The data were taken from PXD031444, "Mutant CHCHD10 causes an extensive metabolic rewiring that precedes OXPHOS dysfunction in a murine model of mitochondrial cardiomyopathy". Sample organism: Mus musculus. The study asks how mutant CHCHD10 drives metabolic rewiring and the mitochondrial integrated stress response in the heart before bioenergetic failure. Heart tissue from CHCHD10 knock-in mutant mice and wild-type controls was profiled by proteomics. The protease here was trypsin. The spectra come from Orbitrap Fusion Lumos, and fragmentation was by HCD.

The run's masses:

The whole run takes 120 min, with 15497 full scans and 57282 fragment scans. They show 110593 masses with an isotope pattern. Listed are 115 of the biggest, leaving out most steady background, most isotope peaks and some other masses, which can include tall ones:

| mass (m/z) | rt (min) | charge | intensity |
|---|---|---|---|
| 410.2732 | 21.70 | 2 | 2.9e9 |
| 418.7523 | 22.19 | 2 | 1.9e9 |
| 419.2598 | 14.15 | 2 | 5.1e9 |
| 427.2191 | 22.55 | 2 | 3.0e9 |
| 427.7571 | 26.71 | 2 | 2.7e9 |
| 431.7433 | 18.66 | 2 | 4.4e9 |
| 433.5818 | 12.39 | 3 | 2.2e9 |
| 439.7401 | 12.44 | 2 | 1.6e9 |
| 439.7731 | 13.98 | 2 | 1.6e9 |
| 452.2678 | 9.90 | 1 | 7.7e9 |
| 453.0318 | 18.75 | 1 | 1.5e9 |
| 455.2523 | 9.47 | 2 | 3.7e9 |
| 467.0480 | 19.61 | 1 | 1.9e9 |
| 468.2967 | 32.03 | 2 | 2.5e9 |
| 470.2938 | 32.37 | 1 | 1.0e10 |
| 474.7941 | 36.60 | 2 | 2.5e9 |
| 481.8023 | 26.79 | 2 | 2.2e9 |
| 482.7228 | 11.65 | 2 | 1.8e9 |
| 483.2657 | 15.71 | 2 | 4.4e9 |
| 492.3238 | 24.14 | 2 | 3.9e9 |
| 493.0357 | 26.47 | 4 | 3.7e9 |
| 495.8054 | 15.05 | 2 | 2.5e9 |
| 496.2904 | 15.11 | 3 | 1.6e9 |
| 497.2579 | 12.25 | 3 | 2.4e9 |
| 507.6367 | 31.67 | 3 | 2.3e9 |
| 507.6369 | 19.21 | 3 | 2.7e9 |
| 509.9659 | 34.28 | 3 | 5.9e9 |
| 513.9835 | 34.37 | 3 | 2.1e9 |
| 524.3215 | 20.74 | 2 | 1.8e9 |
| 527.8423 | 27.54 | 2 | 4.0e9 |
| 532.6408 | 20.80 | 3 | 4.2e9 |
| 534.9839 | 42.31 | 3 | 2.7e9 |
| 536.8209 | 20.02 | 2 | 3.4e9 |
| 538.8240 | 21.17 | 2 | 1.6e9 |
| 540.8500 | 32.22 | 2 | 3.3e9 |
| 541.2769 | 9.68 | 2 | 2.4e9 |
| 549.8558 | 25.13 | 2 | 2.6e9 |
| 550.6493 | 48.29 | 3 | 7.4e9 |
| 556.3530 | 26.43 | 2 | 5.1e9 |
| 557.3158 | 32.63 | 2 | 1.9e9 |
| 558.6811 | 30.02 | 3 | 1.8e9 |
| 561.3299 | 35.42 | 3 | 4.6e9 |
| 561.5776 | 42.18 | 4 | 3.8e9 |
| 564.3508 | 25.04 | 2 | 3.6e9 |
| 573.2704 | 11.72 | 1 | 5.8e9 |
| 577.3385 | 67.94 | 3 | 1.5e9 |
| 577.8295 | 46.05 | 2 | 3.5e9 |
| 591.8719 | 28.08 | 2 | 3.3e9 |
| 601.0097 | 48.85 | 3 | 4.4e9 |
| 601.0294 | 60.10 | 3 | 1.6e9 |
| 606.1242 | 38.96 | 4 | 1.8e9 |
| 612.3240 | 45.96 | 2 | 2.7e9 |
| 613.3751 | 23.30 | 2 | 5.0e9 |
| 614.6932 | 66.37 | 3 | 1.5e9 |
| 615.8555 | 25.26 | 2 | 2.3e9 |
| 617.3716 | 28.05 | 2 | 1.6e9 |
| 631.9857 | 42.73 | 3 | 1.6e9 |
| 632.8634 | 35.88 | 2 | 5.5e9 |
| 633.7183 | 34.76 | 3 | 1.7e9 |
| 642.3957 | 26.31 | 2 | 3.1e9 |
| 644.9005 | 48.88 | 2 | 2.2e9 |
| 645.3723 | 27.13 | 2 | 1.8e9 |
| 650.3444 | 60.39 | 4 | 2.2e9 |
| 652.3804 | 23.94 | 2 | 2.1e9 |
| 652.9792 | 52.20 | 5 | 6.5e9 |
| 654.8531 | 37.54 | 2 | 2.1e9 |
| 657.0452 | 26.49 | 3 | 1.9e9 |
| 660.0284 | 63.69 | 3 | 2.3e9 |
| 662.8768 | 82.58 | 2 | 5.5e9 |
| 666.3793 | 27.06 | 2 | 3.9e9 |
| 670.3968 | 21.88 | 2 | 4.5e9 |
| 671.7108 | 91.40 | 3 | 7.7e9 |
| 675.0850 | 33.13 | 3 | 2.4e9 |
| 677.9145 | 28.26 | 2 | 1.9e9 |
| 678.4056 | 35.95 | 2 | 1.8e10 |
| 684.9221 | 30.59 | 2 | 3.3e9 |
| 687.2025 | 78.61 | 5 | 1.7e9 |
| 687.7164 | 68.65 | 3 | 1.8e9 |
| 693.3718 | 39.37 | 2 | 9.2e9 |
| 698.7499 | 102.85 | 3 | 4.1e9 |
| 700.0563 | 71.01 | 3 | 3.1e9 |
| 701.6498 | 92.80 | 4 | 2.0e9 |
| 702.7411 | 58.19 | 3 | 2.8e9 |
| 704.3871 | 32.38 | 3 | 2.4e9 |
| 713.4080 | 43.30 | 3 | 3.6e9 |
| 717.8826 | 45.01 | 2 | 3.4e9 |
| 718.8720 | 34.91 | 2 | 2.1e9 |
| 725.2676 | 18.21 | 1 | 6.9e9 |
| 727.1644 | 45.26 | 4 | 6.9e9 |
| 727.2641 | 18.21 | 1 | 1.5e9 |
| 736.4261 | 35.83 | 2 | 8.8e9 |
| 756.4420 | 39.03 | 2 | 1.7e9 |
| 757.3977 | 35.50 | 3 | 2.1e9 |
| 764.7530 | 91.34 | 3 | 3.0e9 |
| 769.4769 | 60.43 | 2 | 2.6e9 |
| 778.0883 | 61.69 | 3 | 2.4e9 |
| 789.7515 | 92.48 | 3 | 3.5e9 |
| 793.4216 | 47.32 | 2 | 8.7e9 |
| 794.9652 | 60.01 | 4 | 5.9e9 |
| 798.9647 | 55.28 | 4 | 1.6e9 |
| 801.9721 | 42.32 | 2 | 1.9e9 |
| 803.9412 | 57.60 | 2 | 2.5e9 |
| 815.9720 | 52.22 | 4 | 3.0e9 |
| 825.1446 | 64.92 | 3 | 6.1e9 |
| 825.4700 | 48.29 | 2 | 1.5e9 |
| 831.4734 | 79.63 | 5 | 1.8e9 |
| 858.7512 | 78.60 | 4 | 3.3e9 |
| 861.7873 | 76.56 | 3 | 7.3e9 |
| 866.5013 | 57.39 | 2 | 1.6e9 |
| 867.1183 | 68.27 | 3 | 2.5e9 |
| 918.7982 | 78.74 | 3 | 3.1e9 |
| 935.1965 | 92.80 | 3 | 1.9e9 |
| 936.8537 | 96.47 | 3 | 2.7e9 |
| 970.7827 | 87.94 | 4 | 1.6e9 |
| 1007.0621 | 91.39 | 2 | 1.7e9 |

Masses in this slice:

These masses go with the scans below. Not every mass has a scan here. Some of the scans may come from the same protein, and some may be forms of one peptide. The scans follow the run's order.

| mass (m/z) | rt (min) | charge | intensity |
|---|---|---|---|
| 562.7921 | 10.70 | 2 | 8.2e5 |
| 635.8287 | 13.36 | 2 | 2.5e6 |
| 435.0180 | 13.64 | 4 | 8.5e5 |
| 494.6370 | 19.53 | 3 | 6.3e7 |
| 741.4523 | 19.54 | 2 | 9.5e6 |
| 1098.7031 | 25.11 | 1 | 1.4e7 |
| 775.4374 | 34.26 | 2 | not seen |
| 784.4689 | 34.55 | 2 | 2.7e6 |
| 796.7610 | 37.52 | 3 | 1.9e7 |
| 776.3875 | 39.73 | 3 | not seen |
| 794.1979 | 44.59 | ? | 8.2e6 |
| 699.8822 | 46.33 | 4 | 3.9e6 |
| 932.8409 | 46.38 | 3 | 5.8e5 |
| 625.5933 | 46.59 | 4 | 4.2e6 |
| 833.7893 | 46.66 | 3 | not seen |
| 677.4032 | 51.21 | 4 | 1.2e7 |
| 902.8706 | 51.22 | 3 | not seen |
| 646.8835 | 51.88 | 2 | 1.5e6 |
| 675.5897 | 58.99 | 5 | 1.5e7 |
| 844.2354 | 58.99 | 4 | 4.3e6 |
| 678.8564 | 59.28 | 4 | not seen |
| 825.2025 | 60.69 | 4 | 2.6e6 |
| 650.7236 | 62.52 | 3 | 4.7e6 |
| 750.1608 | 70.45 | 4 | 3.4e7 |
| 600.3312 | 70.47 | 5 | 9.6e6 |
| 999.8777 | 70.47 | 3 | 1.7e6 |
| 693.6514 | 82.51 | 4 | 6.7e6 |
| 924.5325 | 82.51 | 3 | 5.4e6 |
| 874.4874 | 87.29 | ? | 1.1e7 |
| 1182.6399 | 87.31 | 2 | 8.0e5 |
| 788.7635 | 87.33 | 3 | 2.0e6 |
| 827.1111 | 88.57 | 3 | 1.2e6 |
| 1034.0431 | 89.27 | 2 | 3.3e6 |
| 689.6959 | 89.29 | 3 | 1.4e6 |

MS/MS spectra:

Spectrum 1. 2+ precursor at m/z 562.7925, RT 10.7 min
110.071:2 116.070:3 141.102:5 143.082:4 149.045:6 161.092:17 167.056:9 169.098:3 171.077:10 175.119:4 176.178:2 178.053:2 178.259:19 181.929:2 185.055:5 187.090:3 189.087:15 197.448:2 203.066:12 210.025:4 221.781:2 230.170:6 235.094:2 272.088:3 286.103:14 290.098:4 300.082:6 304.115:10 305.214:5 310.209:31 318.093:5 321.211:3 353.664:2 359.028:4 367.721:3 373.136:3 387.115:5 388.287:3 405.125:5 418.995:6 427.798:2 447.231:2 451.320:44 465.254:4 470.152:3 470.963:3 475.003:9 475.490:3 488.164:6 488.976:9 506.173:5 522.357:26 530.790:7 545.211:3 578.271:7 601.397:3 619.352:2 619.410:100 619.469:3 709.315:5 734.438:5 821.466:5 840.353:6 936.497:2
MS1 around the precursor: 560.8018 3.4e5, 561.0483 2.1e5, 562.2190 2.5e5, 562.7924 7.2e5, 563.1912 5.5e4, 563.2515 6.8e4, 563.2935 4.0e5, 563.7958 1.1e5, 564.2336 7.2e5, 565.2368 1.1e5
Top hit: TSDSDPAK(+304.21), 99%
Annotated peaks: 451.320 (y1 +K(+304.21)), 522.357 (y2 +A), 619.410 (y3 +P), 734.438 (y4 +D), 367.721 (y4 2+), 821.466 (y5 +S), 936.497 (y6 +D), 189.087 (b2 +TS), 304.115 (b3 +D), 506.173 (b5 +SD), 601.397 (y3-H2O), 171.077 (b2-H2O), 286.103 (b3-H2O), 373.136 (b4-H2O), 488.164 (b5-H2O), 161.092 (a2), 141.102 (int PA-CO), 169.098 (int PA), 185.055 (int SD-H2O), 203.066 (int SD), 272.088 (int SDS-H2O), 290.098 (int SDS), 300.082 (int DSD-H2O), 318.093 (int DSD), 405.125 (int SDSD), 305.214 (tag ion)

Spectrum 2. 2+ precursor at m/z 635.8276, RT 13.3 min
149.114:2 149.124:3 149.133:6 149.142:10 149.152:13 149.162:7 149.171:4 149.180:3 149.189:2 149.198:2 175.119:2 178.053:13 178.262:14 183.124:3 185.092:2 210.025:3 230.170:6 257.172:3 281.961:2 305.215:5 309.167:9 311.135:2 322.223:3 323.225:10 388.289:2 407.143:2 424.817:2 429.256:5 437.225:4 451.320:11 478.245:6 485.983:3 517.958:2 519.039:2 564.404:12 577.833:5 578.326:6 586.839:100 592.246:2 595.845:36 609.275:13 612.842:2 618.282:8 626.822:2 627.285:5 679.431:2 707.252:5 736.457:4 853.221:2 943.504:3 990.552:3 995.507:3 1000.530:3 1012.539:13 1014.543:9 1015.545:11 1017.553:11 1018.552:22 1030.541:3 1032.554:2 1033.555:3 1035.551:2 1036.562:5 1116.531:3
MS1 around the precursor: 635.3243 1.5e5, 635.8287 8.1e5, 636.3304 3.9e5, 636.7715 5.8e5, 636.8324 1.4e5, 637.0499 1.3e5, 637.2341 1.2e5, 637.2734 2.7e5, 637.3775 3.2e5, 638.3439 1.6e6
Top hit: no reliable match

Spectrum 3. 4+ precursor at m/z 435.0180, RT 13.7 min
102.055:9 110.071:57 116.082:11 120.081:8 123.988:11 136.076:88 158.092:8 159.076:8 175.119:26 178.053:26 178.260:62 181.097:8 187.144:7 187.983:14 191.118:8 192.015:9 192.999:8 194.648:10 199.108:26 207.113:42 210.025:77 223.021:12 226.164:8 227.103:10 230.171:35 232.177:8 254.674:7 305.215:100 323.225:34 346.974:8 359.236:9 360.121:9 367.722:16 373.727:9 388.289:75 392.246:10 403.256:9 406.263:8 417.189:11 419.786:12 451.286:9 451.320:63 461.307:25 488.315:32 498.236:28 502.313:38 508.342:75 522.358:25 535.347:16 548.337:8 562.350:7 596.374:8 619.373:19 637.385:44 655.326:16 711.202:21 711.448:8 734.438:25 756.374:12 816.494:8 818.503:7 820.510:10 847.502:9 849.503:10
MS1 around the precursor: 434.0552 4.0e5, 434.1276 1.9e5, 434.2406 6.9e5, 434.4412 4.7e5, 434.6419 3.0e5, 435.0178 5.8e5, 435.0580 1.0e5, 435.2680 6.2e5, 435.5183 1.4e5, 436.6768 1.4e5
Top hit: (+304.21)-EK(+304.21)HPEGK(+304.21), 65%; else another sequence or form, 35%
Annotated peaks: 451.320 (y1 +K(+304.21)), 226.164 (y1 2+), 508.342 (y2 +G), 254.674 (y2 2+), 637.385 (y3 +E), 734.438 (y4 +P), 367.722 (y4 2+), 502.313 (b3 2+ +(+304.21)-EK(+304.21)H), 619.373 (y3-H2O), 406.263 (a1), 102.055 (E immonium), 110.071 (H immonium), 305.215 (tag ion)

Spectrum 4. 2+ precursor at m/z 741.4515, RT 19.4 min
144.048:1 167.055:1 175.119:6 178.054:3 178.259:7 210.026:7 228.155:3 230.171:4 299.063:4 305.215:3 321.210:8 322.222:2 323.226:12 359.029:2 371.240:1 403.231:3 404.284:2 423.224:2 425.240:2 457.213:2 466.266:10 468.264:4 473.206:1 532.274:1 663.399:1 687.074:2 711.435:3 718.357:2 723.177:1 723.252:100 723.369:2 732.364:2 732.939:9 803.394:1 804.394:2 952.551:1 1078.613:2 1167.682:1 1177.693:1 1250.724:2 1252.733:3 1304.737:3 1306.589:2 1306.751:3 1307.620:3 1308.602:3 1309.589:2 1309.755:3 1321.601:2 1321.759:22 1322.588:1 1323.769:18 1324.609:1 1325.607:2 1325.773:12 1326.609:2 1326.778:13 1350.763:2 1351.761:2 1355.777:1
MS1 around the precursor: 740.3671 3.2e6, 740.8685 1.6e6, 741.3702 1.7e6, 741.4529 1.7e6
Top hit: (+304.21)-VNK(+304.21)EVER, 90%
Annotated peaks: 175.119 (y1 +R), 403.231 (y3 +VE), 532.274 (y4 +E), 1078.613 (y6 +NK(+304.21)), 404.284 (b1 +(+304.21)-V), 732.939 (prec-NH3 2+), 305.215 (tag ion)

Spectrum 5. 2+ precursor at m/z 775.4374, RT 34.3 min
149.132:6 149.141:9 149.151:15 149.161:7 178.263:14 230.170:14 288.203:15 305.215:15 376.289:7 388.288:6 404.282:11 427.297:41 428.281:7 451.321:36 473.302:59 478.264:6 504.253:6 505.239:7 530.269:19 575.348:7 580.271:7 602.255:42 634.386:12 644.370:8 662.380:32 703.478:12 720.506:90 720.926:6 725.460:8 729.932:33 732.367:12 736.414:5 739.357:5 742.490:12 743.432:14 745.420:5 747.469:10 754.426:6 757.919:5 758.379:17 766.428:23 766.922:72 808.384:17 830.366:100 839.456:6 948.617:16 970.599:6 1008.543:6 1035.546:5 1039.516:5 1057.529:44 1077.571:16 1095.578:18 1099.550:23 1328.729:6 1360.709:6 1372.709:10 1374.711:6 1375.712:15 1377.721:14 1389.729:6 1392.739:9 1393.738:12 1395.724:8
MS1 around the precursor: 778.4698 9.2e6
Top hit: none found

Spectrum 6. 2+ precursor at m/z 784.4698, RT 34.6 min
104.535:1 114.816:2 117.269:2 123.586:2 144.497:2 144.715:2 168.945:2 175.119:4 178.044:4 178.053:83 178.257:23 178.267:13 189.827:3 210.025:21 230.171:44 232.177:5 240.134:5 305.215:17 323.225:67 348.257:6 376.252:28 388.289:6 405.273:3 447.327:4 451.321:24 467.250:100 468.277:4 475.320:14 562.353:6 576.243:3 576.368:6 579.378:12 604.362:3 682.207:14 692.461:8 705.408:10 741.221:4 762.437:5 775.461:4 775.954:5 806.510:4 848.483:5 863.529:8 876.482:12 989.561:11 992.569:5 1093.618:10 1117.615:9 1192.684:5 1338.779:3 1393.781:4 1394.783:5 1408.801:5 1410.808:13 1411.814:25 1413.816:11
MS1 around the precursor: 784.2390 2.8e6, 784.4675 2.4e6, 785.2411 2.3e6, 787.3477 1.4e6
Top hit: (+304.21)-AVTEGNLQK(+304.21), 99%
Annotated peaks: 451.321 (y1 +K(+304.21)), 579.378 (y2 +Q), 692.461 (y3 +L), 806.510 (y4 +N), 863.529 (y5 +G), 992.569 (y6 +E), 1093.618 (y7 +T), 1192.684 (y8 +V), 376.252 (b1 +(+304.21)-A), 475.320 (b2 +V), 576.368 (b3 +T), 705.408 (b4 +E), 762.437 (b5 +G), 876.482 (b6 +N), 989.561 (b7 +L), 1117.615 (b8 +Q), 562.353 (y2-NH3), 348.257 (a1), 447.327 (a2), 848.483 (a6), 775.461 (prec-H2O 2+), 775.954 (prec-NH3 2+), 305.215 (tag ion)

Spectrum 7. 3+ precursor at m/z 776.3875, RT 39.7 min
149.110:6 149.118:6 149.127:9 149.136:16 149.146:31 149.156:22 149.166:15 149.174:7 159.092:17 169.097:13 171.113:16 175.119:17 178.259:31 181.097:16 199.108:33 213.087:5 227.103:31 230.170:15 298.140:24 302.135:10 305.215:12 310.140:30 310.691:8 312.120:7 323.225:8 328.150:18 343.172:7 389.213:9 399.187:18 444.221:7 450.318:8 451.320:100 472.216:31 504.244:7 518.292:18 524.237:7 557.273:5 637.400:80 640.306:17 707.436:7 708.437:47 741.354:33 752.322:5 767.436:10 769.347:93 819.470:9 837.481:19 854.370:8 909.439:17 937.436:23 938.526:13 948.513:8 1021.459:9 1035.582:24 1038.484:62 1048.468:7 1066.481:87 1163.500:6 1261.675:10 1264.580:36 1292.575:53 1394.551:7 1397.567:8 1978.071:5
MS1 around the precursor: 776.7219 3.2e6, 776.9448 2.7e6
Top hit: RGEEPAEPAEPEPTEAWK(+304.21), 99%
Annotated peaks: 451.320 (y1 +K(+304.21)), 637.400 (y2 +W), 708.437 (y3 +A), 837.481 (y4 +E), 938.526 (y5 +T), 1035.582 (y6 +P), 518.292 (y6 2+), 1261.675 (y8 +PE), 343.172 (b3 +RGE), 472.216 (b4 +E), 640.306 (b6 +PA), 769.347 (b7 +E), 937.436 (b9 +PA), 1066.481 (b10 +E), 1292.575 (b12 +PE), 310.691 (y2-NH3 2+), 819.470 (y4-H2O), 752.322 (b7-NH3), 1048.468 (b10-H2O), 444.221 (a4), 741.354 (a7), 909.439 (a9), 1038.484 (a10), 1264.580 (a12), 169.097 (int PA), 171.113 (int PT-CO), 181.097 (int PT-H2O), 199.108 (int PT), 227.103 (int EP), 298.140 (int EPA), 302.135 (int TEA), 310.140 (int EPT-H2O), 328.150 (int EPT), 399.187 (int PTEA), 524.237 (int PAEPE), 159.092 (W immonium), 305.215 (tag ion)

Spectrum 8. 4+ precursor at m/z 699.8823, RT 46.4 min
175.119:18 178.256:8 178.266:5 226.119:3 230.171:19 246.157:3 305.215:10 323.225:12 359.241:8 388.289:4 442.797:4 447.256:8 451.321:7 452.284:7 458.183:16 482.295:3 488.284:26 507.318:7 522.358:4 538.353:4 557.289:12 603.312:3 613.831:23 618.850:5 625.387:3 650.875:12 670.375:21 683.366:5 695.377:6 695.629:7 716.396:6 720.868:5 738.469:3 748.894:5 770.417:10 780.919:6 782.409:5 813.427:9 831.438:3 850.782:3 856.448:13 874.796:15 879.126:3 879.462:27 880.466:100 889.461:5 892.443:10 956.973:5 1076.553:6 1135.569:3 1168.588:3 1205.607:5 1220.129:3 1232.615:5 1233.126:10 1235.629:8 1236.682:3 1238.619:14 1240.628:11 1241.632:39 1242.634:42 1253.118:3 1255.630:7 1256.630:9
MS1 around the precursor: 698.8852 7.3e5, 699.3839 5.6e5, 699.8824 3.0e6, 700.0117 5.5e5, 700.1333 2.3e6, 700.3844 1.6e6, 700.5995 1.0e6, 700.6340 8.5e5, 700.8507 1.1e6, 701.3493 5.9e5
Top hit: (+304.21)-FK(+304.21)EGTEMENSK(+304.21)DELAR, 99%
Annotated peaks: 175.119 (y1 +R), 246.157 (y2 +A), 359.241 (y3 +L), 488.284 (y4 +E), 603.312 (y5 +D), 1236.682 (y8 +NSK(+304.21)), 618.850 (y8 2+), 683.366 (y9 2+ +E), 748.894 (y10 2+ +M), 892.443 (y13 2+ +GTE), 956.973 (y14 2+ +E), 782.409 (y15 3+ +K(+304.21)), 452.284 (b1 +(+304.21)-F), 442.797 (b2 2+ +K(+304.21)), 507.318 (b3 2+ +E), 650.875 (b6 2+ +GTE), 716.396 (b7 2+ +M), 780.919 (b8 2+ +E), 770.417 (b12 3+), 813.427 (b13 3+ +E), 874.796 (b15 3+ +LA), 695.377 (prec-H2O 4+), 695.629 (prec-NH3 4+), 305.215 (tag ion)

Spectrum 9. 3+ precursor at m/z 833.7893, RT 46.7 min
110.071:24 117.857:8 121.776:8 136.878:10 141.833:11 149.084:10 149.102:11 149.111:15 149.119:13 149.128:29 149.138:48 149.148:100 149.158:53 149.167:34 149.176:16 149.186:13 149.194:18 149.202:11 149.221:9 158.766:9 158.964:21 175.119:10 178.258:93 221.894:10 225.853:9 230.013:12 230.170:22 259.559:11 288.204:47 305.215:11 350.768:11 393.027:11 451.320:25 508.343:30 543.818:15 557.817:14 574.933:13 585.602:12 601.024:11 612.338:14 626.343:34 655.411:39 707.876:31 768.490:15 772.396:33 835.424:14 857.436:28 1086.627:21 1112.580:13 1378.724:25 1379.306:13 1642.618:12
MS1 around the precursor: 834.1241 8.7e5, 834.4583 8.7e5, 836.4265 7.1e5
Top hit: (+304.21)-IRPGEQEHYESTIGFK(+304.21), 90%
Annotated peaks: 451.320 (y1 +K(+304.21)), 655.411 (y3 +GF), 768.490 (y4 +I), 557.817 (b7 2+), 626.343 (b8 2+ +H), 707.876 (b9 2+ +Y), 772.396 (b10 2+ +E), 857.436 (b12-H2O 2+), 110.071 (H immonium), 305.215 (tag ion)

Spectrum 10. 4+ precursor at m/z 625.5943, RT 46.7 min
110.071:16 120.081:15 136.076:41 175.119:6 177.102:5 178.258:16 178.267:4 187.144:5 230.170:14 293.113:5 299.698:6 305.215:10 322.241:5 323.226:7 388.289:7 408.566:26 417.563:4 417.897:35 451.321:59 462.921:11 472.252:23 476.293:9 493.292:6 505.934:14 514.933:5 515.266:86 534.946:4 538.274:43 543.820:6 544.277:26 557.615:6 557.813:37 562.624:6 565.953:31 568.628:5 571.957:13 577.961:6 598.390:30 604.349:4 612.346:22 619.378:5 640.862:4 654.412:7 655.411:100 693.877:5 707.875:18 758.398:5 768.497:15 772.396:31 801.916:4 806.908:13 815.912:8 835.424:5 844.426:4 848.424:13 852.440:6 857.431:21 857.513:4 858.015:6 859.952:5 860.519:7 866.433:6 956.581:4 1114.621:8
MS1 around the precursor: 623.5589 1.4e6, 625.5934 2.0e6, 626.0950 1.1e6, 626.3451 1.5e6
Same neutral mass as scan 9, at another charge and at about the same time. Recurring here: that scan's b7 2+, b9 2+, b10 2+, y1, y3 and y4.
Top hit: (+304.21)-IRPGEQEHYESTIGFK(+304.21), 99%
Annotated peaks: 451.321 (y1 +K(+304.21)), 598.390 (y2 +F), 299.698 (y2 2+), 655.411 (y3 +G), 768.497 (y4 +I), 956.581 (y6 +ST), 857.513 (b5), 493.292 (b6 2+ +Q), 1114.621 (b7 +E), 557.813 (b7 2+), 417.897 (b8 3+ +H), 707.875 (b9 2+ +Y), 472.252 (b9 3+), 772.396 (b10 2+ +E), 515.266 (b10 3+), 815.912 (b11 2+ +S), 544.277 (b11 3+), 866.433 (b12 2+ +T), 577.961 (b12 3+), 806.908 (b11-H2O 2+), 857.431 (b12-H2O 2+), 293.113 (int YE), 110.071 (H immonium), 120.081 (F immonium), 136.076 (Y immonium), 305.215 (tag ion)

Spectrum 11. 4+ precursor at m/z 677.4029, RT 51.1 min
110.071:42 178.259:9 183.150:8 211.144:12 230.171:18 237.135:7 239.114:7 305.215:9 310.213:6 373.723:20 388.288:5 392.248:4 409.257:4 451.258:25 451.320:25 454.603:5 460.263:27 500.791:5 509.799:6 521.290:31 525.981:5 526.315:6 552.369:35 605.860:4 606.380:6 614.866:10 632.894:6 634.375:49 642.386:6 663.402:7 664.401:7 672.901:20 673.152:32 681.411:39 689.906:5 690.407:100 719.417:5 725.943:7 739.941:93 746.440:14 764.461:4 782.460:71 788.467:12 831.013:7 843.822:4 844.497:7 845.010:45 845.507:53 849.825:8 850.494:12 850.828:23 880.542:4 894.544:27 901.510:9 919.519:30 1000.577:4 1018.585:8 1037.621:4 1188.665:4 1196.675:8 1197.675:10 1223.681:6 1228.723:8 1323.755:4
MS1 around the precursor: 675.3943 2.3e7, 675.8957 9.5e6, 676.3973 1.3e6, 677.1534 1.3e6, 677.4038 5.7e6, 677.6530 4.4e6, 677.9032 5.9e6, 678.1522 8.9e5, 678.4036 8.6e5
Top hit: (+304.21)-SEIPTK(+304.21)DVPIVHTETK(+304.21), 99%
Annotated peaks: 451.320 (y1 +K(+304.21)), 552.369 (y2 +T), 681.411 (y3 +E), 782.460 (y4 +T), 919.519 (y5 +H), 460.263 (y5 2+), 1018.585 (y6 +V), 509.799 (y6 2+), 1228.723 (y8 +PI), 614.866 (y8 2+), 664.401 (y9 2+ +V), 392.248 (b1 +(+304.21)-S), 521.290 (b2 +E), 634.375 (b3 +I), 632.894 (b6 2+ +PTK(+304.21)), 690.407 (b7 2+ +D), 739.941 (b8 2+ +V), 788.467 (b9 2+ +P), 845.010 (b10 2+ +I), 894.544 (b11 2+ +V), 642.386 (b12 3+ +H), 663.402 (y3-H2O), 901.510 (y5-H2O), 451.258 (y5-H2O 2+), 1000.577 (y6-H2O), 500.791 (y6-H2O 2+), 605.860 (y8-H2O 2+), 606.380 (a3), 672.901 (prec-H2O 4+), 673.152 (prec-NH3 4+), 183.150 (int IP-CO), 211.144 (int IP), 237.135 (int VH), 239.114 (int HT), 310.213 (int VPI), 746.440 (int PTK(+304.21)D), 845.507 (int PTK(+304.21)DV), 110.071 (H immonium), 305.215 (tag ion)

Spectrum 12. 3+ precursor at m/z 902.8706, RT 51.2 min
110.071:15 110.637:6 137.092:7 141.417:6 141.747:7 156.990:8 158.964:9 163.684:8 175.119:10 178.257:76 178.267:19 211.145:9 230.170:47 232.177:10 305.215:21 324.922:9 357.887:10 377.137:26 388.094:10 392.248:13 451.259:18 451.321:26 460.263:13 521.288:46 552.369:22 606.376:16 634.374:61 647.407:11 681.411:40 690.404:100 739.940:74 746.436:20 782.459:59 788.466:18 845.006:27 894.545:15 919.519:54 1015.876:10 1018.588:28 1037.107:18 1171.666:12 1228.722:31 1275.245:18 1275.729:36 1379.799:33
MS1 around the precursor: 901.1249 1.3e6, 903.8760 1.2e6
Same neutral mass as scan 11, at another charge and at about the same time. The peaks in common include scan 11's y1, y2, y3, y4, y5, y5 2+, y6 and y8.
Top hit: (+304.21)-SEIPTK(+304.21)DVPIVHTETK(+304.21), 99%
Annotated peaks: 451.321 (y1 +K(+304.21)), 552.369 (y2 +T), 681.411 (y3 +E), 782.459 (y4 +T), 919.519 (y5 +H), 460.263 (y5 2+), 1018.588 (y6 +V), 1228.722 (y8 +PI), 1037.107 (y13 2+), 392.248 (b1 +(+304.21)-S), 521.288 (b2 +E), 634.374 (b3 +I), 1379.799 (b7), 690.404 (b7 2+), 739.940 (b8 2+ +V), 788.466 (b9 2+ +P), 845.006 (b10 2+ +I), 894.545 (b11 2+ +V), 451.259 (y5-H2O 2+), 606.376 (a3), 211.145 (int IP), 647.407 (int K(+304.21)DV), 746.436 (int PTK(+304.21)D), 110.071 (H immonium), 305.215 (tag ion)

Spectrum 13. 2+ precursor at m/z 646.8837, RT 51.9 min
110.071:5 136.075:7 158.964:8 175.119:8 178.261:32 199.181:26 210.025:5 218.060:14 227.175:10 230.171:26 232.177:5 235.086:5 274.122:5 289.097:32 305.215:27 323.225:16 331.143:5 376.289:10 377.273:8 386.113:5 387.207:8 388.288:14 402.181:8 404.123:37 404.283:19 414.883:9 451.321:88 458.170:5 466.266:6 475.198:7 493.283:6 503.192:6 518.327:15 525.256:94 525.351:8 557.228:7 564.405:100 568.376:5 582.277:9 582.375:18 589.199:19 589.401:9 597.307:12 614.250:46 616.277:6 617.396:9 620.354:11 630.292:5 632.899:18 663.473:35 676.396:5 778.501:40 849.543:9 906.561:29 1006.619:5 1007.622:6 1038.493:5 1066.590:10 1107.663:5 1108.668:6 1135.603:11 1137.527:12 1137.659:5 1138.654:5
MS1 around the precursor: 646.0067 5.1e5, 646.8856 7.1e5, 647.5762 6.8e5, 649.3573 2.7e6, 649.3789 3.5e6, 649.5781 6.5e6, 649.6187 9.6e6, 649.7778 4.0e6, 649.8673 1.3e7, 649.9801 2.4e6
Top hit: LLC(+57.02)GADVLK(+304.21), 99%
Annotated peaks: 451.321 (y1 +K(+304.21)), 564.405 (y2 +L), 663.473 (y3 +V), 778.501 (y4 +D), 849.543 (y5 +A), 906.561 (y6 +G), 1066.590 (y7 +C(+57.02)), 227.175 (b2 +LL), 387.207 (b3 +C(+57.02)), 630.292 (b6 +GAD), 199.181 (a2), 289.097 (int C(+57.02)GA), 331.143 (int LC(+57.02)G), 402.181 (int LC(+57.02)GA), 404.123 (int C(+57.02)GAD), 305.215 (tag ion)

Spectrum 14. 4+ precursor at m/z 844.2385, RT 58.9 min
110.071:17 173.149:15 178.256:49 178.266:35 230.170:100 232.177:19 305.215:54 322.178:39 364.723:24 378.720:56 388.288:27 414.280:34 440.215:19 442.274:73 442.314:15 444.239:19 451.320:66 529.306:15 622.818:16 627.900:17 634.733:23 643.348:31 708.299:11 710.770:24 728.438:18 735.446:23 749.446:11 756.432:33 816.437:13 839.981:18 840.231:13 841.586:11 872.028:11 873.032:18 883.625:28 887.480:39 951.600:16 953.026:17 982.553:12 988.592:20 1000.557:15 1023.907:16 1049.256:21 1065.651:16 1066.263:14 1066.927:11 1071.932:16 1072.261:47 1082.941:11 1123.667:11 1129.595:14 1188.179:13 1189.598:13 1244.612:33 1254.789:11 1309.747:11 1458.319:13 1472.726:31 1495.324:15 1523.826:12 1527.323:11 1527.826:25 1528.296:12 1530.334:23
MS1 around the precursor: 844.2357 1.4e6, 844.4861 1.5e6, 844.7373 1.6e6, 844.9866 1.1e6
Top hit: (+304.21)-HSNLMLEDLDK(+304.21)SQEEIK(+304.21)K(+304.21), 99%
Annotated peaks: 451.320 (y1 +K(+304.21)), 883.625 (y2 +K(+304.21)), 442.314 (y2 2+), 1254.789 (y5 +EEI), 627.900 (y5 2+), 735.446 (y7 2+ +SQ), 951.600 (y8 2+ +K(+304.21)), 634.733 (y8 3+), 1065.651 (y10 2+ +LD), 710.770 (y10 3+), 1309.747 (y14 2+), 442.274 (b1 +(+304.21)-H), 529.306 (b2 +S), 643.348 (b3 +N), 322.178 (b3 2+), 756.432 (b4 +L), 378.720 (b4 2+), 887.480 (b5 +M), 444.239 (b5 2+), 1000.557 (b6 +L), 1129.595 (b7 +E), 622.818 (b8 2+ +D), 1472.726 (b10 +LD), 953.026 (b11 2+ +K(+304.21)), 1458.319 (y17-NH3 2+), 982.553 (b6-H2O), 414.280 (a1), 728.438 (a4), 839.981 (prec-NH3 4+), 110.071 (H immonium), 305.215 (tag ion), 840.231 (prec-NH3 4+ M+1)

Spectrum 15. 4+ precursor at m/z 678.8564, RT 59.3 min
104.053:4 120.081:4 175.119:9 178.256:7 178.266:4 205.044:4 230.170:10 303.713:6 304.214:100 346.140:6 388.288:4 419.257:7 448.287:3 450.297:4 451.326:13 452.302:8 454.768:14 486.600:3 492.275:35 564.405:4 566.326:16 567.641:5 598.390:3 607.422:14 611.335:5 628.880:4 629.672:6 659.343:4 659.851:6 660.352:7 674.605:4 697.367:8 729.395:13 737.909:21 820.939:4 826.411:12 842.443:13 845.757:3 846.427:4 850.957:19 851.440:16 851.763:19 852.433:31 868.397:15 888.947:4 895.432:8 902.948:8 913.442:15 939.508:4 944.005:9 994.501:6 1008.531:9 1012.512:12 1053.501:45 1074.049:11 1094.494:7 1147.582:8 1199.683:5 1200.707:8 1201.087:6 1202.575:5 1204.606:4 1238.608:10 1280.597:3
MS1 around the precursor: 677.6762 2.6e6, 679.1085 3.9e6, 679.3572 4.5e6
Top hit: (+304.21)-NFMESVPEPRPSEWDK(+304.21)R, 99%
Annotated peaks: 175.119 (y1 +R), 607.422 (y2 +K(+304.21)), 304.214 (y2 2+), 454.768 (y4 2+ +WD), 611.335 (y7 2+ +PSE), 737.909 (y9 2+ +PR), 492.275 (y9 3+), 850.957 (y11 2+ +PE), 567.641 (y11 3+), 944.005 (y13 2+ +SV), 629.672 (y13 3+), 1008.531 (y14 2+ +E), 1074.049 (y15 2+ +M), 1147.582 (y16 2+ +F), 419.257 (b1 +(+304.21)-N), 566.326 (b2 +F), 697.367 (b3 +M), 826.411 (b4 +E), 913.442 (b5 +S), 1012.512 (b6 +V), 1238.608 (b8 +PE), 902.948 (b13 2+), 1053.501 (b15 2+ +WD), 729.395 (y9-NH3 2+), 842.443 (y11-NH3 2+), 895.432 (b5-H2O), 994.501 (b6-H2O), 674.605 (prec-NH3 4+), 104.053 (M immonium), 120.081 (F immonium)

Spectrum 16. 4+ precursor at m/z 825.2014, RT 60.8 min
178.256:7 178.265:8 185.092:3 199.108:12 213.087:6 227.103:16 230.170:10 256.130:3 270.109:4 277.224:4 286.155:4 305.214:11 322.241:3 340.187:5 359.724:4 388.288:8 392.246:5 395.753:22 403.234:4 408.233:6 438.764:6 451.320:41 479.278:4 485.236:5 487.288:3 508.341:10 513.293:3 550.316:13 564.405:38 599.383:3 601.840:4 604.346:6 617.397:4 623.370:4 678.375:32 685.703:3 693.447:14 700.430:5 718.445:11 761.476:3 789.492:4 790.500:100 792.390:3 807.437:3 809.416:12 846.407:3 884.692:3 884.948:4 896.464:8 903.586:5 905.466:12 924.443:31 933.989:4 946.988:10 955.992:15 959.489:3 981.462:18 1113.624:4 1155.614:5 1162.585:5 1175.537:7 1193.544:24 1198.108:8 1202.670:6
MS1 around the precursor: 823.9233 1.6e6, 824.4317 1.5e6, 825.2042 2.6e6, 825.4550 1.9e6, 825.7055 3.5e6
Top hit: (+304.21)-SSAQMDGPDPSK(+304.21)TPSASAALPELK(+304.21), 99%
Annotated peaks: 451.320 (y1 +K(+304.21)), 564.405 (y2 +L), 693.447 (y3 +E), 790.500 (y4 +P), 395.753 (y4 2+), 903.586 (y5 +L), 392.246 (b1 +(+304.21)-S), 479.278 (b2 +S), 550.316 (b3 +A), 678.375 (b4 +Q), 809.416 (b5 +M), 924.443 (b6 +D), 981.462 (b7 +G), 1193.544 (b9 +PD), 905.466 (b12 2+ +PSK(+304.21)), 955.992 (b13 2+ +T), 1162.585 (b18 2+), 1198.108 (b19 2+ +A), 792.390 (b5-NH3), 1175.537 (b9-H2O), 896.464 (b12-H2O 2+), 946.988 (b13-H2O 2+), 185.092 (int PS), 199.108 (int TP), 213.087 (int PD), 227.103 (int PE), 256.130 (int PSA), 270.109 (int DGP), 340.187 (int LPE), 485.236 (int PSASAA), 599.383 (int PSK(+304.21)-H2O), 617.397 (int PSK(+304.21)), 718.445 (int PSK(+304.21)T), 305.214 (tag ion)

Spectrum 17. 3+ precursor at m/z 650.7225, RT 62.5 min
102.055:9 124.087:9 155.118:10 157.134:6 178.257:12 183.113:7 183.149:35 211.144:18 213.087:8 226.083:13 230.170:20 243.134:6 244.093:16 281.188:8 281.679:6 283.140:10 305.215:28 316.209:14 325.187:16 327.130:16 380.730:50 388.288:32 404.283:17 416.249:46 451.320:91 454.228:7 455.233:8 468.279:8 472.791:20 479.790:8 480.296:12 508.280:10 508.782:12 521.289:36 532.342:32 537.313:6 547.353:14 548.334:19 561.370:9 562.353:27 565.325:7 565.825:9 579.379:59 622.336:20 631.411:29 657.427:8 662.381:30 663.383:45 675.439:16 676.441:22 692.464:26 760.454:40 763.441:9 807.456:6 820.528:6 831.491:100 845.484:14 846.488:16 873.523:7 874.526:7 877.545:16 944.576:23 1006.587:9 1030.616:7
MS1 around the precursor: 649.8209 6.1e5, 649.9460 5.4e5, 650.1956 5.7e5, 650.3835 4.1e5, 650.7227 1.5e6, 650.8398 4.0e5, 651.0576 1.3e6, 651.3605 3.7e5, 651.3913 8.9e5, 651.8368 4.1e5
Top hit: (+304.21)-VQVEAIEGGALQK(+304.21), 99%
Annotated peaks: 451.320 (y1 +K(+304.21)), 579.379 (y2 +Q), 692.464 (y3 +L), 820.528 (y5 +GA), 877.545 (y6 +G), 1006.587 (y7 +E), 404.283 (b1 +(+304.21)-V), 532.342 (b2 +Q), 631.411 (b3 +V), 760.454 (b4 +E), 831.491 (b5 +A), 944.576 (b6 +I), 561.370 (y2-H2O), 562.353 (y2-NH3), 281.679 (y2-NH3 2+), 675.439 (y3-NH3), 226.083 (int EGG-H2O), 244.093 (int EGG), 102.055 (E immonium), 305.215 (tag ion)

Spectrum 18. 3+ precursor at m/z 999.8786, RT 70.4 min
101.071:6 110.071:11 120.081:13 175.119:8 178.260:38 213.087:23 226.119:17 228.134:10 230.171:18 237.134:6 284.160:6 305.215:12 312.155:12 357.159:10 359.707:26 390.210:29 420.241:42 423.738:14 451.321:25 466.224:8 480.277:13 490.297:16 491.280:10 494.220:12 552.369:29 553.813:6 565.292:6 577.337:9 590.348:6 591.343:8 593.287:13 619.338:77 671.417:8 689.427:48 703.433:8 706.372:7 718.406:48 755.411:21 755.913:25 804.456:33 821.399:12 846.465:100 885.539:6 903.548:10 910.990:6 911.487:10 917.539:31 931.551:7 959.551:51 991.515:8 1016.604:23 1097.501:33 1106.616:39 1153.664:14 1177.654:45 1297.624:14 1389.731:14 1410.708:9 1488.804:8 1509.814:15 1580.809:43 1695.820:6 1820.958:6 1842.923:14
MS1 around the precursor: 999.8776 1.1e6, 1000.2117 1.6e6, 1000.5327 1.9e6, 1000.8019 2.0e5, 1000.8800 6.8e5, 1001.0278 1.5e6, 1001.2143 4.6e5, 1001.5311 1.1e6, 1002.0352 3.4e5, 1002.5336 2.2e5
Top hit: (+304.21)-GGAEVQIFAPDVPQMHVIDHTK(+304.21), 99%
Annotated peaks: 451.321 (y1 +K(+304.21)), 552.369 (y2 +T), 689.427 (y3 +H), 804.456 (y4 +D), 917.539 (y5 +I), 1016.604 (y6 +V), 1153.664 (y7 +H), 577.337 (y7 2+), 1509.814 (y10 +PQM), 755.411 (y10 2+), 1820.958 (y13 +PDV), 910.990 (y13 2+), 490.297 (b3 +(+304.21)-GGA), 619.338 (b4 +E), 718.406 (b5 +V), 846.465 (b6 +Q), 959.551 (b7 +I), 1106.616 (b8 +F), 1177.654 (b9 +A), 1389.731 (b11 +PD), 1488.804 (b12 +V), 991.515 (b16 2+), 671.417 (y3-H2O), 591.343 (a4), 931.551 (a7), 213.087 (int PD), 226.119 (int PQ), 228.134 (int VQ), 237.134 (int HV), 312.155 (int PDV), 357.159 (int PQM), 494.220 (int PQMH), 593.287 (int PQMHV), 706.372 (int PQMHVI), 101.071 (Q immonium), 110.071 (H immonium), 120.081 (F immonium), 305.215 (tag ion), 755.913 (y10 2+ M+1), 911.487 (y13 2+ M+1)

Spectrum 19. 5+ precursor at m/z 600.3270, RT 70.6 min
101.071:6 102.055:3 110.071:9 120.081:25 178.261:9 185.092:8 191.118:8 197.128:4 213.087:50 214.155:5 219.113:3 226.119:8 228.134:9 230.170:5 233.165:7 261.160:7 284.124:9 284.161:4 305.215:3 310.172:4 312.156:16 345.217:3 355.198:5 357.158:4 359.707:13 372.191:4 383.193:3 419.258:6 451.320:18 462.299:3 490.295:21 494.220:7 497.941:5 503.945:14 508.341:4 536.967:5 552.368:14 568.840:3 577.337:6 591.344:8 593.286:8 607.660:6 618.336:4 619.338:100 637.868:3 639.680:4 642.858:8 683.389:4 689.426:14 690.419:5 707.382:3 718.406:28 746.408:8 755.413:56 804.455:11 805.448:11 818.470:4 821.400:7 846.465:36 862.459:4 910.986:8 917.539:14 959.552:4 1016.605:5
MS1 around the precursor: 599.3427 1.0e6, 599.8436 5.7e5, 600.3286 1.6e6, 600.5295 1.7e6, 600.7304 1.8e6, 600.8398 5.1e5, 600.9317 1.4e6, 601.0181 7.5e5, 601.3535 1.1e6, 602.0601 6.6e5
The same neutral mass as scan 18, at another charge and at about the same time. Recurring here: scan 18's y2, y3, y4, y5, y6, y7 2+, y10 2+ and y13 2+.
Top hit: (+304.21)-GGAEVQIFAPDVPQMHVIDHTK(+304.21), 99%
Annotated peaks: 451.320 (y1 +K(+304.21)), 552.368 (y2 +T), 689.426 (y3 +H), 345.217 (y3 2+), 804.455 (y4 +D), 917.539 (y5 +I), 1016.605 (y6 +V), 577.337 (y7 2+ +H), 642.858 (y8 2+ +M), 755.413 (y10 2+ +PQ), 503.945 (y10 3+), 536.967 (y11 3+ +V), 862.459 (y12 2+ +D), 910.986 (y13 2+ +P), 607.660 (y13 3+), 419.258 (b2 +(+304.21)-GG), 490.295 (b3 +A), 619.338 (b4 +E), 718.406 (b5 +V), 846.465 (b6 +Q), 959.552 (b7 +I), 746.408 (y10-H2O 2+), 462.299 (a3), 591.344 (a4), 818.470 (a6), 185.092 (int PD-CO), 191.118 (int FA-CO), 197.128 (int VP), 213.087 (int PD), 219.113 (int FA), 226.119 (int PQ), 228.134 (int VQ), 233.165 (int IF-CO), 261.160 (int IF), 284.124 (int APD), 312.156 (int PDV), 357.158 (int PQM), 383.193 (int APDV), 494.220 (int PQMH), 593.286 (int PQMHV), 101.071 (Q immonium), 102.055 (E immonium), 110.071 (H immonium), 120.081 (F immonium), 305.215 (tag ion)

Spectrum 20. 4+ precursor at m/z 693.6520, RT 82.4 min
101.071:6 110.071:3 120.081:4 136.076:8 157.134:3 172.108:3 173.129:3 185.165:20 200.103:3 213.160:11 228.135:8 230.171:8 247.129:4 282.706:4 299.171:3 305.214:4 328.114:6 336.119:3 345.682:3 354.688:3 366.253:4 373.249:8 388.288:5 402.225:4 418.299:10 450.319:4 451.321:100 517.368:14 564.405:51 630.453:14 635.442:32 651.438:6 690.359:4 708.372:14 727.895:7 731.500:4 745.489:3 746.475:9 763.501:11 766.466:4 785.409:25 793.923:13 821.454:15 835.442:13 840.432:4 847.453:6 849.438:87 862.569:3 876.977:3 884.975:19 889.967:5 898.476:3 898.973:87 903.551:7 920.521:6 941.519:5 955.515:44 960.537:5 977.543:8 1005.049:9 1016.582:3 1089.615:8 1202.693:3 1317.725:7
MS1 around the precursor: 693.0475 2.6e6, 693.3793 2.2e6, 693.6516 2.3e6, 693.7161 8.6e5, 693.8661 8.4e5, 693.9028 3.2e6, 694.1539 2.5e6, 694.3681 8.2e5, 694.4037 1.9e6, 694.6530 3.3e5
Top hit: (+304.21)-IVITGDADIDHDQVLVQAIK(+304.21), 99%
Annotated peaks: 451.321 (y1 +K(+304.21)), 564.405 (y2 +I), 282.706 (y2 2+), 635.442 (y3 +A), 763.501 (y4 +Q), 862.569 (y5 +V), 418.299 (b1 +(+304.21)-I), 517.368 (b2 +V), 630.453 (b3 +I), 731.500 (b4 +T), 903.551 (b6 +GD), 1089.615 (b8 +AD), 1202.693 (b9 +I), 1317.725 (b10 +D), 727.895 (b11 2+ +H), 785.409 (b12 2+ +D), 849.438 (b13 2+ +Q), 898.973 (b14 2+ +V), 955.515 (b15 2+ +L), 1005.049 (b16 2+ +V), 745.489 (y4-H2O), 746.475 (y4-NH3), 840.432 (b13-H2O 2+), 889.967 (b14-H2O 2+), 172.108 (int QA-CO), 185.165 (int VI-CO), 200.103 (int QA), 213.160 (int VI), 228.135 (int QV), 299.171 (int VQA), 101.071 (Q immonium), 110.071 (H immonium), 305.214 (tag ion)

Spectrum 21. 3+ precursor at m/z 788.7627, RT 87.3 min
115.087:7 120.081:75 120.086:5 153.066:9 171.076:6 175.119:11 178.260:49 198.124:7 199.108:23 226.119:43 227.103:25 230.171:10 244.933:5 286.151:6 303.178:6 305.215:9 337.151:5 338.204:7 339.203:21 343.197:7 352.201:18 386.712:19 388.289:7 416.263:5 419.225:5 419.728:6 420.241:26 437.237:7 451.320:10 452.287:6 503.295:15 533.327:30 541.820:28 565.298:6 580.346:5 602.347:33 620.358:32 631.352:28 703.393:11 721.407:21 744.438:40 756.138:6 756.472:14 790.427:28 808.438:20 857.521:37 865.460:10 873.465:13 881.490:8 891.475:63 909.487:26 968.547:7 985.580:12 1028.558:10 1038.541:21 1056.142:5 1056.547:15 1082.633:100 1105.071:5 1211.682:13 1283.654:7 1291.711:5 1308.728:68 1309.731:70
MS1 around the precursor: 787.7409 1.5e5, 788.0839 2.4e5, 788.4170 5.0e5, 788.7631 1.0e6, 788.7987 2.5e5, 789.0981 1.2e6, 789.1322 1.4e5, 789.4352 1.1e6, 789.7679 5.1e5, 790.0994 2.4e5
Top hit: (+304.21)-DLSTSTFPEPQLLQSIQR, 99%
Annotated peaks: 175.119 (y1 +R), 303.178 (y2 +Q), 416.263 (y3 +I), 503.295 (y4 +S), 631.352 (y5 +Q), 744.438 (y6 +L), 857.521 (y7 +L), 985.580 (y8 +Q), 1082.633 (y9 +P), 541.820 (y9 2+), 1211.682 (y10 +E), 1308.728 (y11 +P), 420.241 (b1 +(+304.21)-D), 533.327 (b2 +L), 620.358 (b3 +S), 721.407 (b4 +T), 808.438 (b5 +S), 909.487 (b6 +T), 1056.547 (b7 +F), 286.151 (y2-NH3), 968.547 (y8-NH3), 1291.711 (y11-NH3), 602.347 (b3-H2O), 703.393 (b4-H2O), 790.427 (b5-H2O), 891.475 (b6-H2O), 1038.541 (b7-H2O), 881.490 (a6), 1028.558 (a7), 198.124 (int PQ-CO), 199.108 (int PE-CO), 226.119 (int PQ), 227.103 (int PE), 339.203 (int PQL), 452.287 (int PQLL), 565.298 (int PEPQL), 580.346 (int PQLLQ), 120.081 (F immonium), 305.215 (tag ion), 1309.731 (y11 M+1)

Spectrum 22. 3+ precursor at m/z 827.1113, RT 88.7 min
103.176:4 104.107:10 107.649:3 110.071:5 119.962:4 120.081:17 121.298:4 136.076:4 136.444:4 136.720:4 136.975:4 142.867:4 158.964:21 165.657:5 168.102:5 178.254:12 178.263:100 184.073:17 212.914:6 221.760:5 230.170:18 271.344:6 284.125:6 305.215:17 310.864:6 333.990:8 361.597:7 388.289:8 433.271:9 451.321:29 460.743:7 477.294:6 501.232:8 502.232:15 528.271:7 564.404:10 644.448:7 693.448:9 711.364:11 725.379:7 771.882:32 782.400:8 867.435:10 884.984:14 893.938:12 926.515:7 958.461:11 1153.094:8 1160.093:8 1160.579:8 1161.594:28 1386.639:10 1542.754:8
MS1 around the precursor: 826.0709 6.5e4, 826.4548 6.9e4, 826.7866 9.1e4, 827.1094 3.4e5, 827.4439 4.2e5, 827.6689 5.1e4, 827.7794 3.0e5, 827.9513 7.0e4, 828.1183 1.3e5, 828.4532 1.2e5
Top hit: (+304.21)-QYDAGRDGFIDLMELK(+304.21), 90%
Annotated peaks: 451.321 (y1 +K(+304.21)), 564.404 (y2 +L), 693.448 (y3 +E), 884.984 (y13 2+), 433.271 (b1 +(+304.21)-Q), 711.364 (b3 +YD), 782.400 (b4 +A), 1542.754 (b11), 771.882 (b11 2+), 893.938 (b13 2+ +LM), 958.461 (b14 2+ +E), 120.081 (F immonium), 136.076 (Y immonium), 305.215 (tag ion)

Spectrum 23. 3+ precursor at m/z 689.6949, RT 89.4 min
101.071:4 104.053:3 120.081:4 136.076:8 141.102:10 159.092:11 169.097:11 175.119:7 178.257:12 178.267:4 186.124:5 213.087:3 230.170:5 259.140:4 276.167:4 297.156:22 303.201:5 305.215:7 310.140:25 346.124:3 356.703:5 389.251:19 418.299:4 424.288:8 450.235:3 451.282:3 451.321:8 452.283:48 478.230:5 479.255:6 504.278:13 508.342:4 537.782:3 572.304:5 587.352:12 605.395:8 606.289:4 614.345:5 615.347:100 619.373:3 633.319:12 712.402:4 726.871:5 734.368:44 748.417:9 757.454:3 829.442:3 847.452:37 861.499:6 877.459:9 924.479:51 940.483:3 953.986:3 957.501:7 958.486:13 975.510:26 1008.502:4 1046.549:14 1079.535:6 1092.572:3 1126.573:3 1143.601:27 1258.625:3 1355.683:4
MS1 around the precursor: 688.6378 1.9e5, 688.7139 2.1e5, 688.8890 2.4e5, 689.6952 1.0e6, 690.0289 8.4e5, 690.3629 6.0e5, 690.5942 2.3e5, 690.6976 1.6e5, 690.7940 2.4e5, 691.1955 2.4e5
Top hit: (+304.21)-FYPPDPAQLTEDITR, 99%
Annotated peaks: 175.119 (y1 +R), 276.167 (y2 +T), 389.251 (y3 +I), 504.278 (y4 +D), 633.319 (y5 +E), 734.368 (y6 +T), 847.452 (y7 +L), 975.510 (y8 +Q), 1046.549 (y9 +A), 1143.601 (y10 +P), 572.304 (y10 2+), 1258.625 (y11 +D), 1355.683 (y12 +P), 726.871 (y13 2+ +P), 452.283 (b1 +(+304.21)-F), 615.347 (b2 +Y), 712.402 (b3 +P), 924.479 (b5 +PD), 1092.572 (b7 +PA), 259.140 (y2-NH3), 186.124 (y3-H2O 2+), 829.442 (y7-H2O), 957.501 (y8-H2O), 958.486 (y8-NH3), 479.255 (y8-H2O 2+), 1126.573 (y10-NH3), 424.288 (a1), 587.352 (a2), 141.102 (int PA-CO), 169.097 (int PA), 213.087 (int PD), 297.156 (int PAQ), 310.140 (int PPD), 346.124 (int TED), 478.230 (int PPDPA), 606.289 (int PPDPAQ), 101.071 (Q immonium), 120.081 (F immonium), 136.076 (Y immonium), 305.215 (tag ion)

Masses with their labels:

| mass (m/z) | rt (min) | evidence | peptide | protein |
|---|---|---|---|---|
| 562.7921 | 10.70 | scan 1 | TSDSDPAK(+304.21) | Dap3 |
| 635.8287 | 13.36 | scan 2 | not assigned | - |
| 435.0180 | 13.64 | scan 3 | (+304.21)-EK(+304.21)HPEGK(+304.21) (uncertain) | Acly, if the peptide is right |
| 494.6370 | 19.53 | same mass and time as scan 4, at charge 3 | (+304.21)-VNK(+304.21)EVER | Gatd3 |
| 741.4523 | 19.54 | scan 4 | (+304.21)-VNK(+304.21)EVER | Gatd3 |
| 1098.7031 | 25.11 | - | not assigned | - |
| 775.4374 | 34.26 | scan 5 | not assigned | - |
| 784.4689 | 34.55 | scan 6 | (+304.21)-AVTEGNLQK(+304.21) | Igtp |
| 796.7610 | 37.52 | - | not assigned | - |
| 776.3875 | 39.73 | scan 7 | RGEEPAEPAEPEPTEAWK(+304.21) | Epb41 |
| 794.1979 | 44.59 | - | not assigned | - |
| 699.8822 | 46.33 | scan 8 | (+304.21)-FK(+304.21)EGTEMENSK(+304.21)DELAR | Sil1 |
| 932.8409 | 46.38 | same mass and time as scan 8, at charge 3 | (+304.21)-FK(+304.21)EGTEMENSK(+304.21)DELAR | Sil1 |
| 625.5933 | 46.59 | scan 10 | (+304.21)-IRPGEQEHYESTIGFK(+304.21) | Epb41 |
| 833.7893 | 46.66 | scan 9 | (+304.21)-IRPGEQEHYESTIGFK(+304.21) | Epb41 |
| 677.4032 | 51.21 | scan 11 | (+304.21)-SEIPTK(+304.21)DVPIVHTETK(+304.21) | Epb41 |
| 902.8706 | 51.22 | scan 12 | (+304.21)-SEIPTK(+304.21)DVPIVHTETK(+304.21) | Epb41 |
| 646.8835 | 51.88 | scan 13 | LLC(+57.02)GADVLK(+304.21) | Nmnat3 |
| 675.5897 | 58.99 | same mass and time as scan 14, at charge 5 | (+304.21)-HSNLMLEDLDK(+304.21)SQEEIK(+304.21)K(+304.21) | Epb41 |
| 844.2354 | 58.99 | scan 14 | (+304.21)-HSNLMLEDLDK(+304.21)SQEEIK(+304.21)K(+304.21) | Epb41 |
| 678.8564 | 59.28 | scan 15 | (+304.21)-NFMESVPEPRPSEWDK(+304.21)R | Epb41 |
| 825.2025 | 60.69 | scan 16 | (+304.21)-SSAQMDGPDPSK(+304.21)TPSASAALPELK(+304.21) | Nmnat3 |
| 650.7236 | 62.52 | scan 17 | (+304.21)-VQVEAIEGGALQK(+304.21) | Sil1 |
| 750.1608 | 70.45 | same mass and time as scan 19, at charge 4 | (+304.21)-GGAEVQIFAPDVPQMHVIDHTK(+304.21) | Gatd3 |
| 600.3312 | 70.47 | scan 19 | (+304.21)-GGAEVQIFAPDVPQMHVIDHTK(+304.21) | Gatd3 |
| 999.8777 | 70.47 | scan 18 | (+304.21)-GGAEVQIFAPDVPQMHVIDHTK(+304.21) | Gatd3 |
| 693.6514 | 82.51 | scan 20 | (+304.21)-IVITGDADIDHDQVLVQAIK(+304.21) | Epb41 |
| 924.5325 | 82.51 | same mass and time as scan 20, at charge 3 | (+304.21)-IVITGDADIDHDQVLVQAIK(+304.21) | Epb41 |
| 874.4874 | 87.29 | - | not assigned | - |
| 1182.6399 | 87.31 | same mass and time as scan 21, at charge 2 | (+304.21)-DLSTSTFPEPQLLQSIQR | Igtp (or a close relative) |
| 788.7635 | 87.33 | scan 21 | (+304.21)-DLSTSTFPEPQLLQSIQR | Igtp (or a close relative) |
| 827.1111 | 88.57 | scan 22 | (+304.21)-QYDAGRDGFIDLMELK(+304.21) | Efhd2 |
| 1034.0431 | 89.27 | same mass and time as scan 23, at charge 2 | (+304.21)-FYPPDPAQLTEDITR | Epb41 (or a close relative) |
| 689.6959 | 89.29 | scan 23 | (+304.21)-FYPPDPAQLTEDITR | Epb41 (or a close relative) |

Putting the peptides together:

- Scans 4, 18 and 19: 2 peptides of Glutamine amidotransferase-like class 1 domain-containing protein 3, mitochondrial (Gatd3, Q9D172). These scans cover residues 71-92 and 153-159 of its 266 residues.
- Scans 6 and 21: 2 peptides of Immunity-related GTPase family M protein 3 (Igtp, Q9DCE9). These scans cover residues 60-68 and 204-221 of its 423 residues. 1 of the peptides could also come from a close relative.
- Scans 7, 9, 10, 11, 12, 14, 15, 20 and 23: 7 peptides of Protein 4.1 (Epb41, P48193). These scans cover residues 289-303, 452-467, 592-609, 657-674, 685-701, 742-757 and 814-833 of its 858 residues. 1 of the peptides could also come from a close relative.
- Scans 8 and 17: 2 peptides of Nucleotide exchange factor SIL1 (Sil1, Q9EPK6). These scans cover residues 142-157 and 264-276 of its 465 residues.
- Scans 13 and 16: 2 peptides of Nicotinamide/nicotinic acid mononucleotide adenylyltransferase 3 (Nmnat3, Q99JR6). These scans cover residues 107-139 of its 245 residues.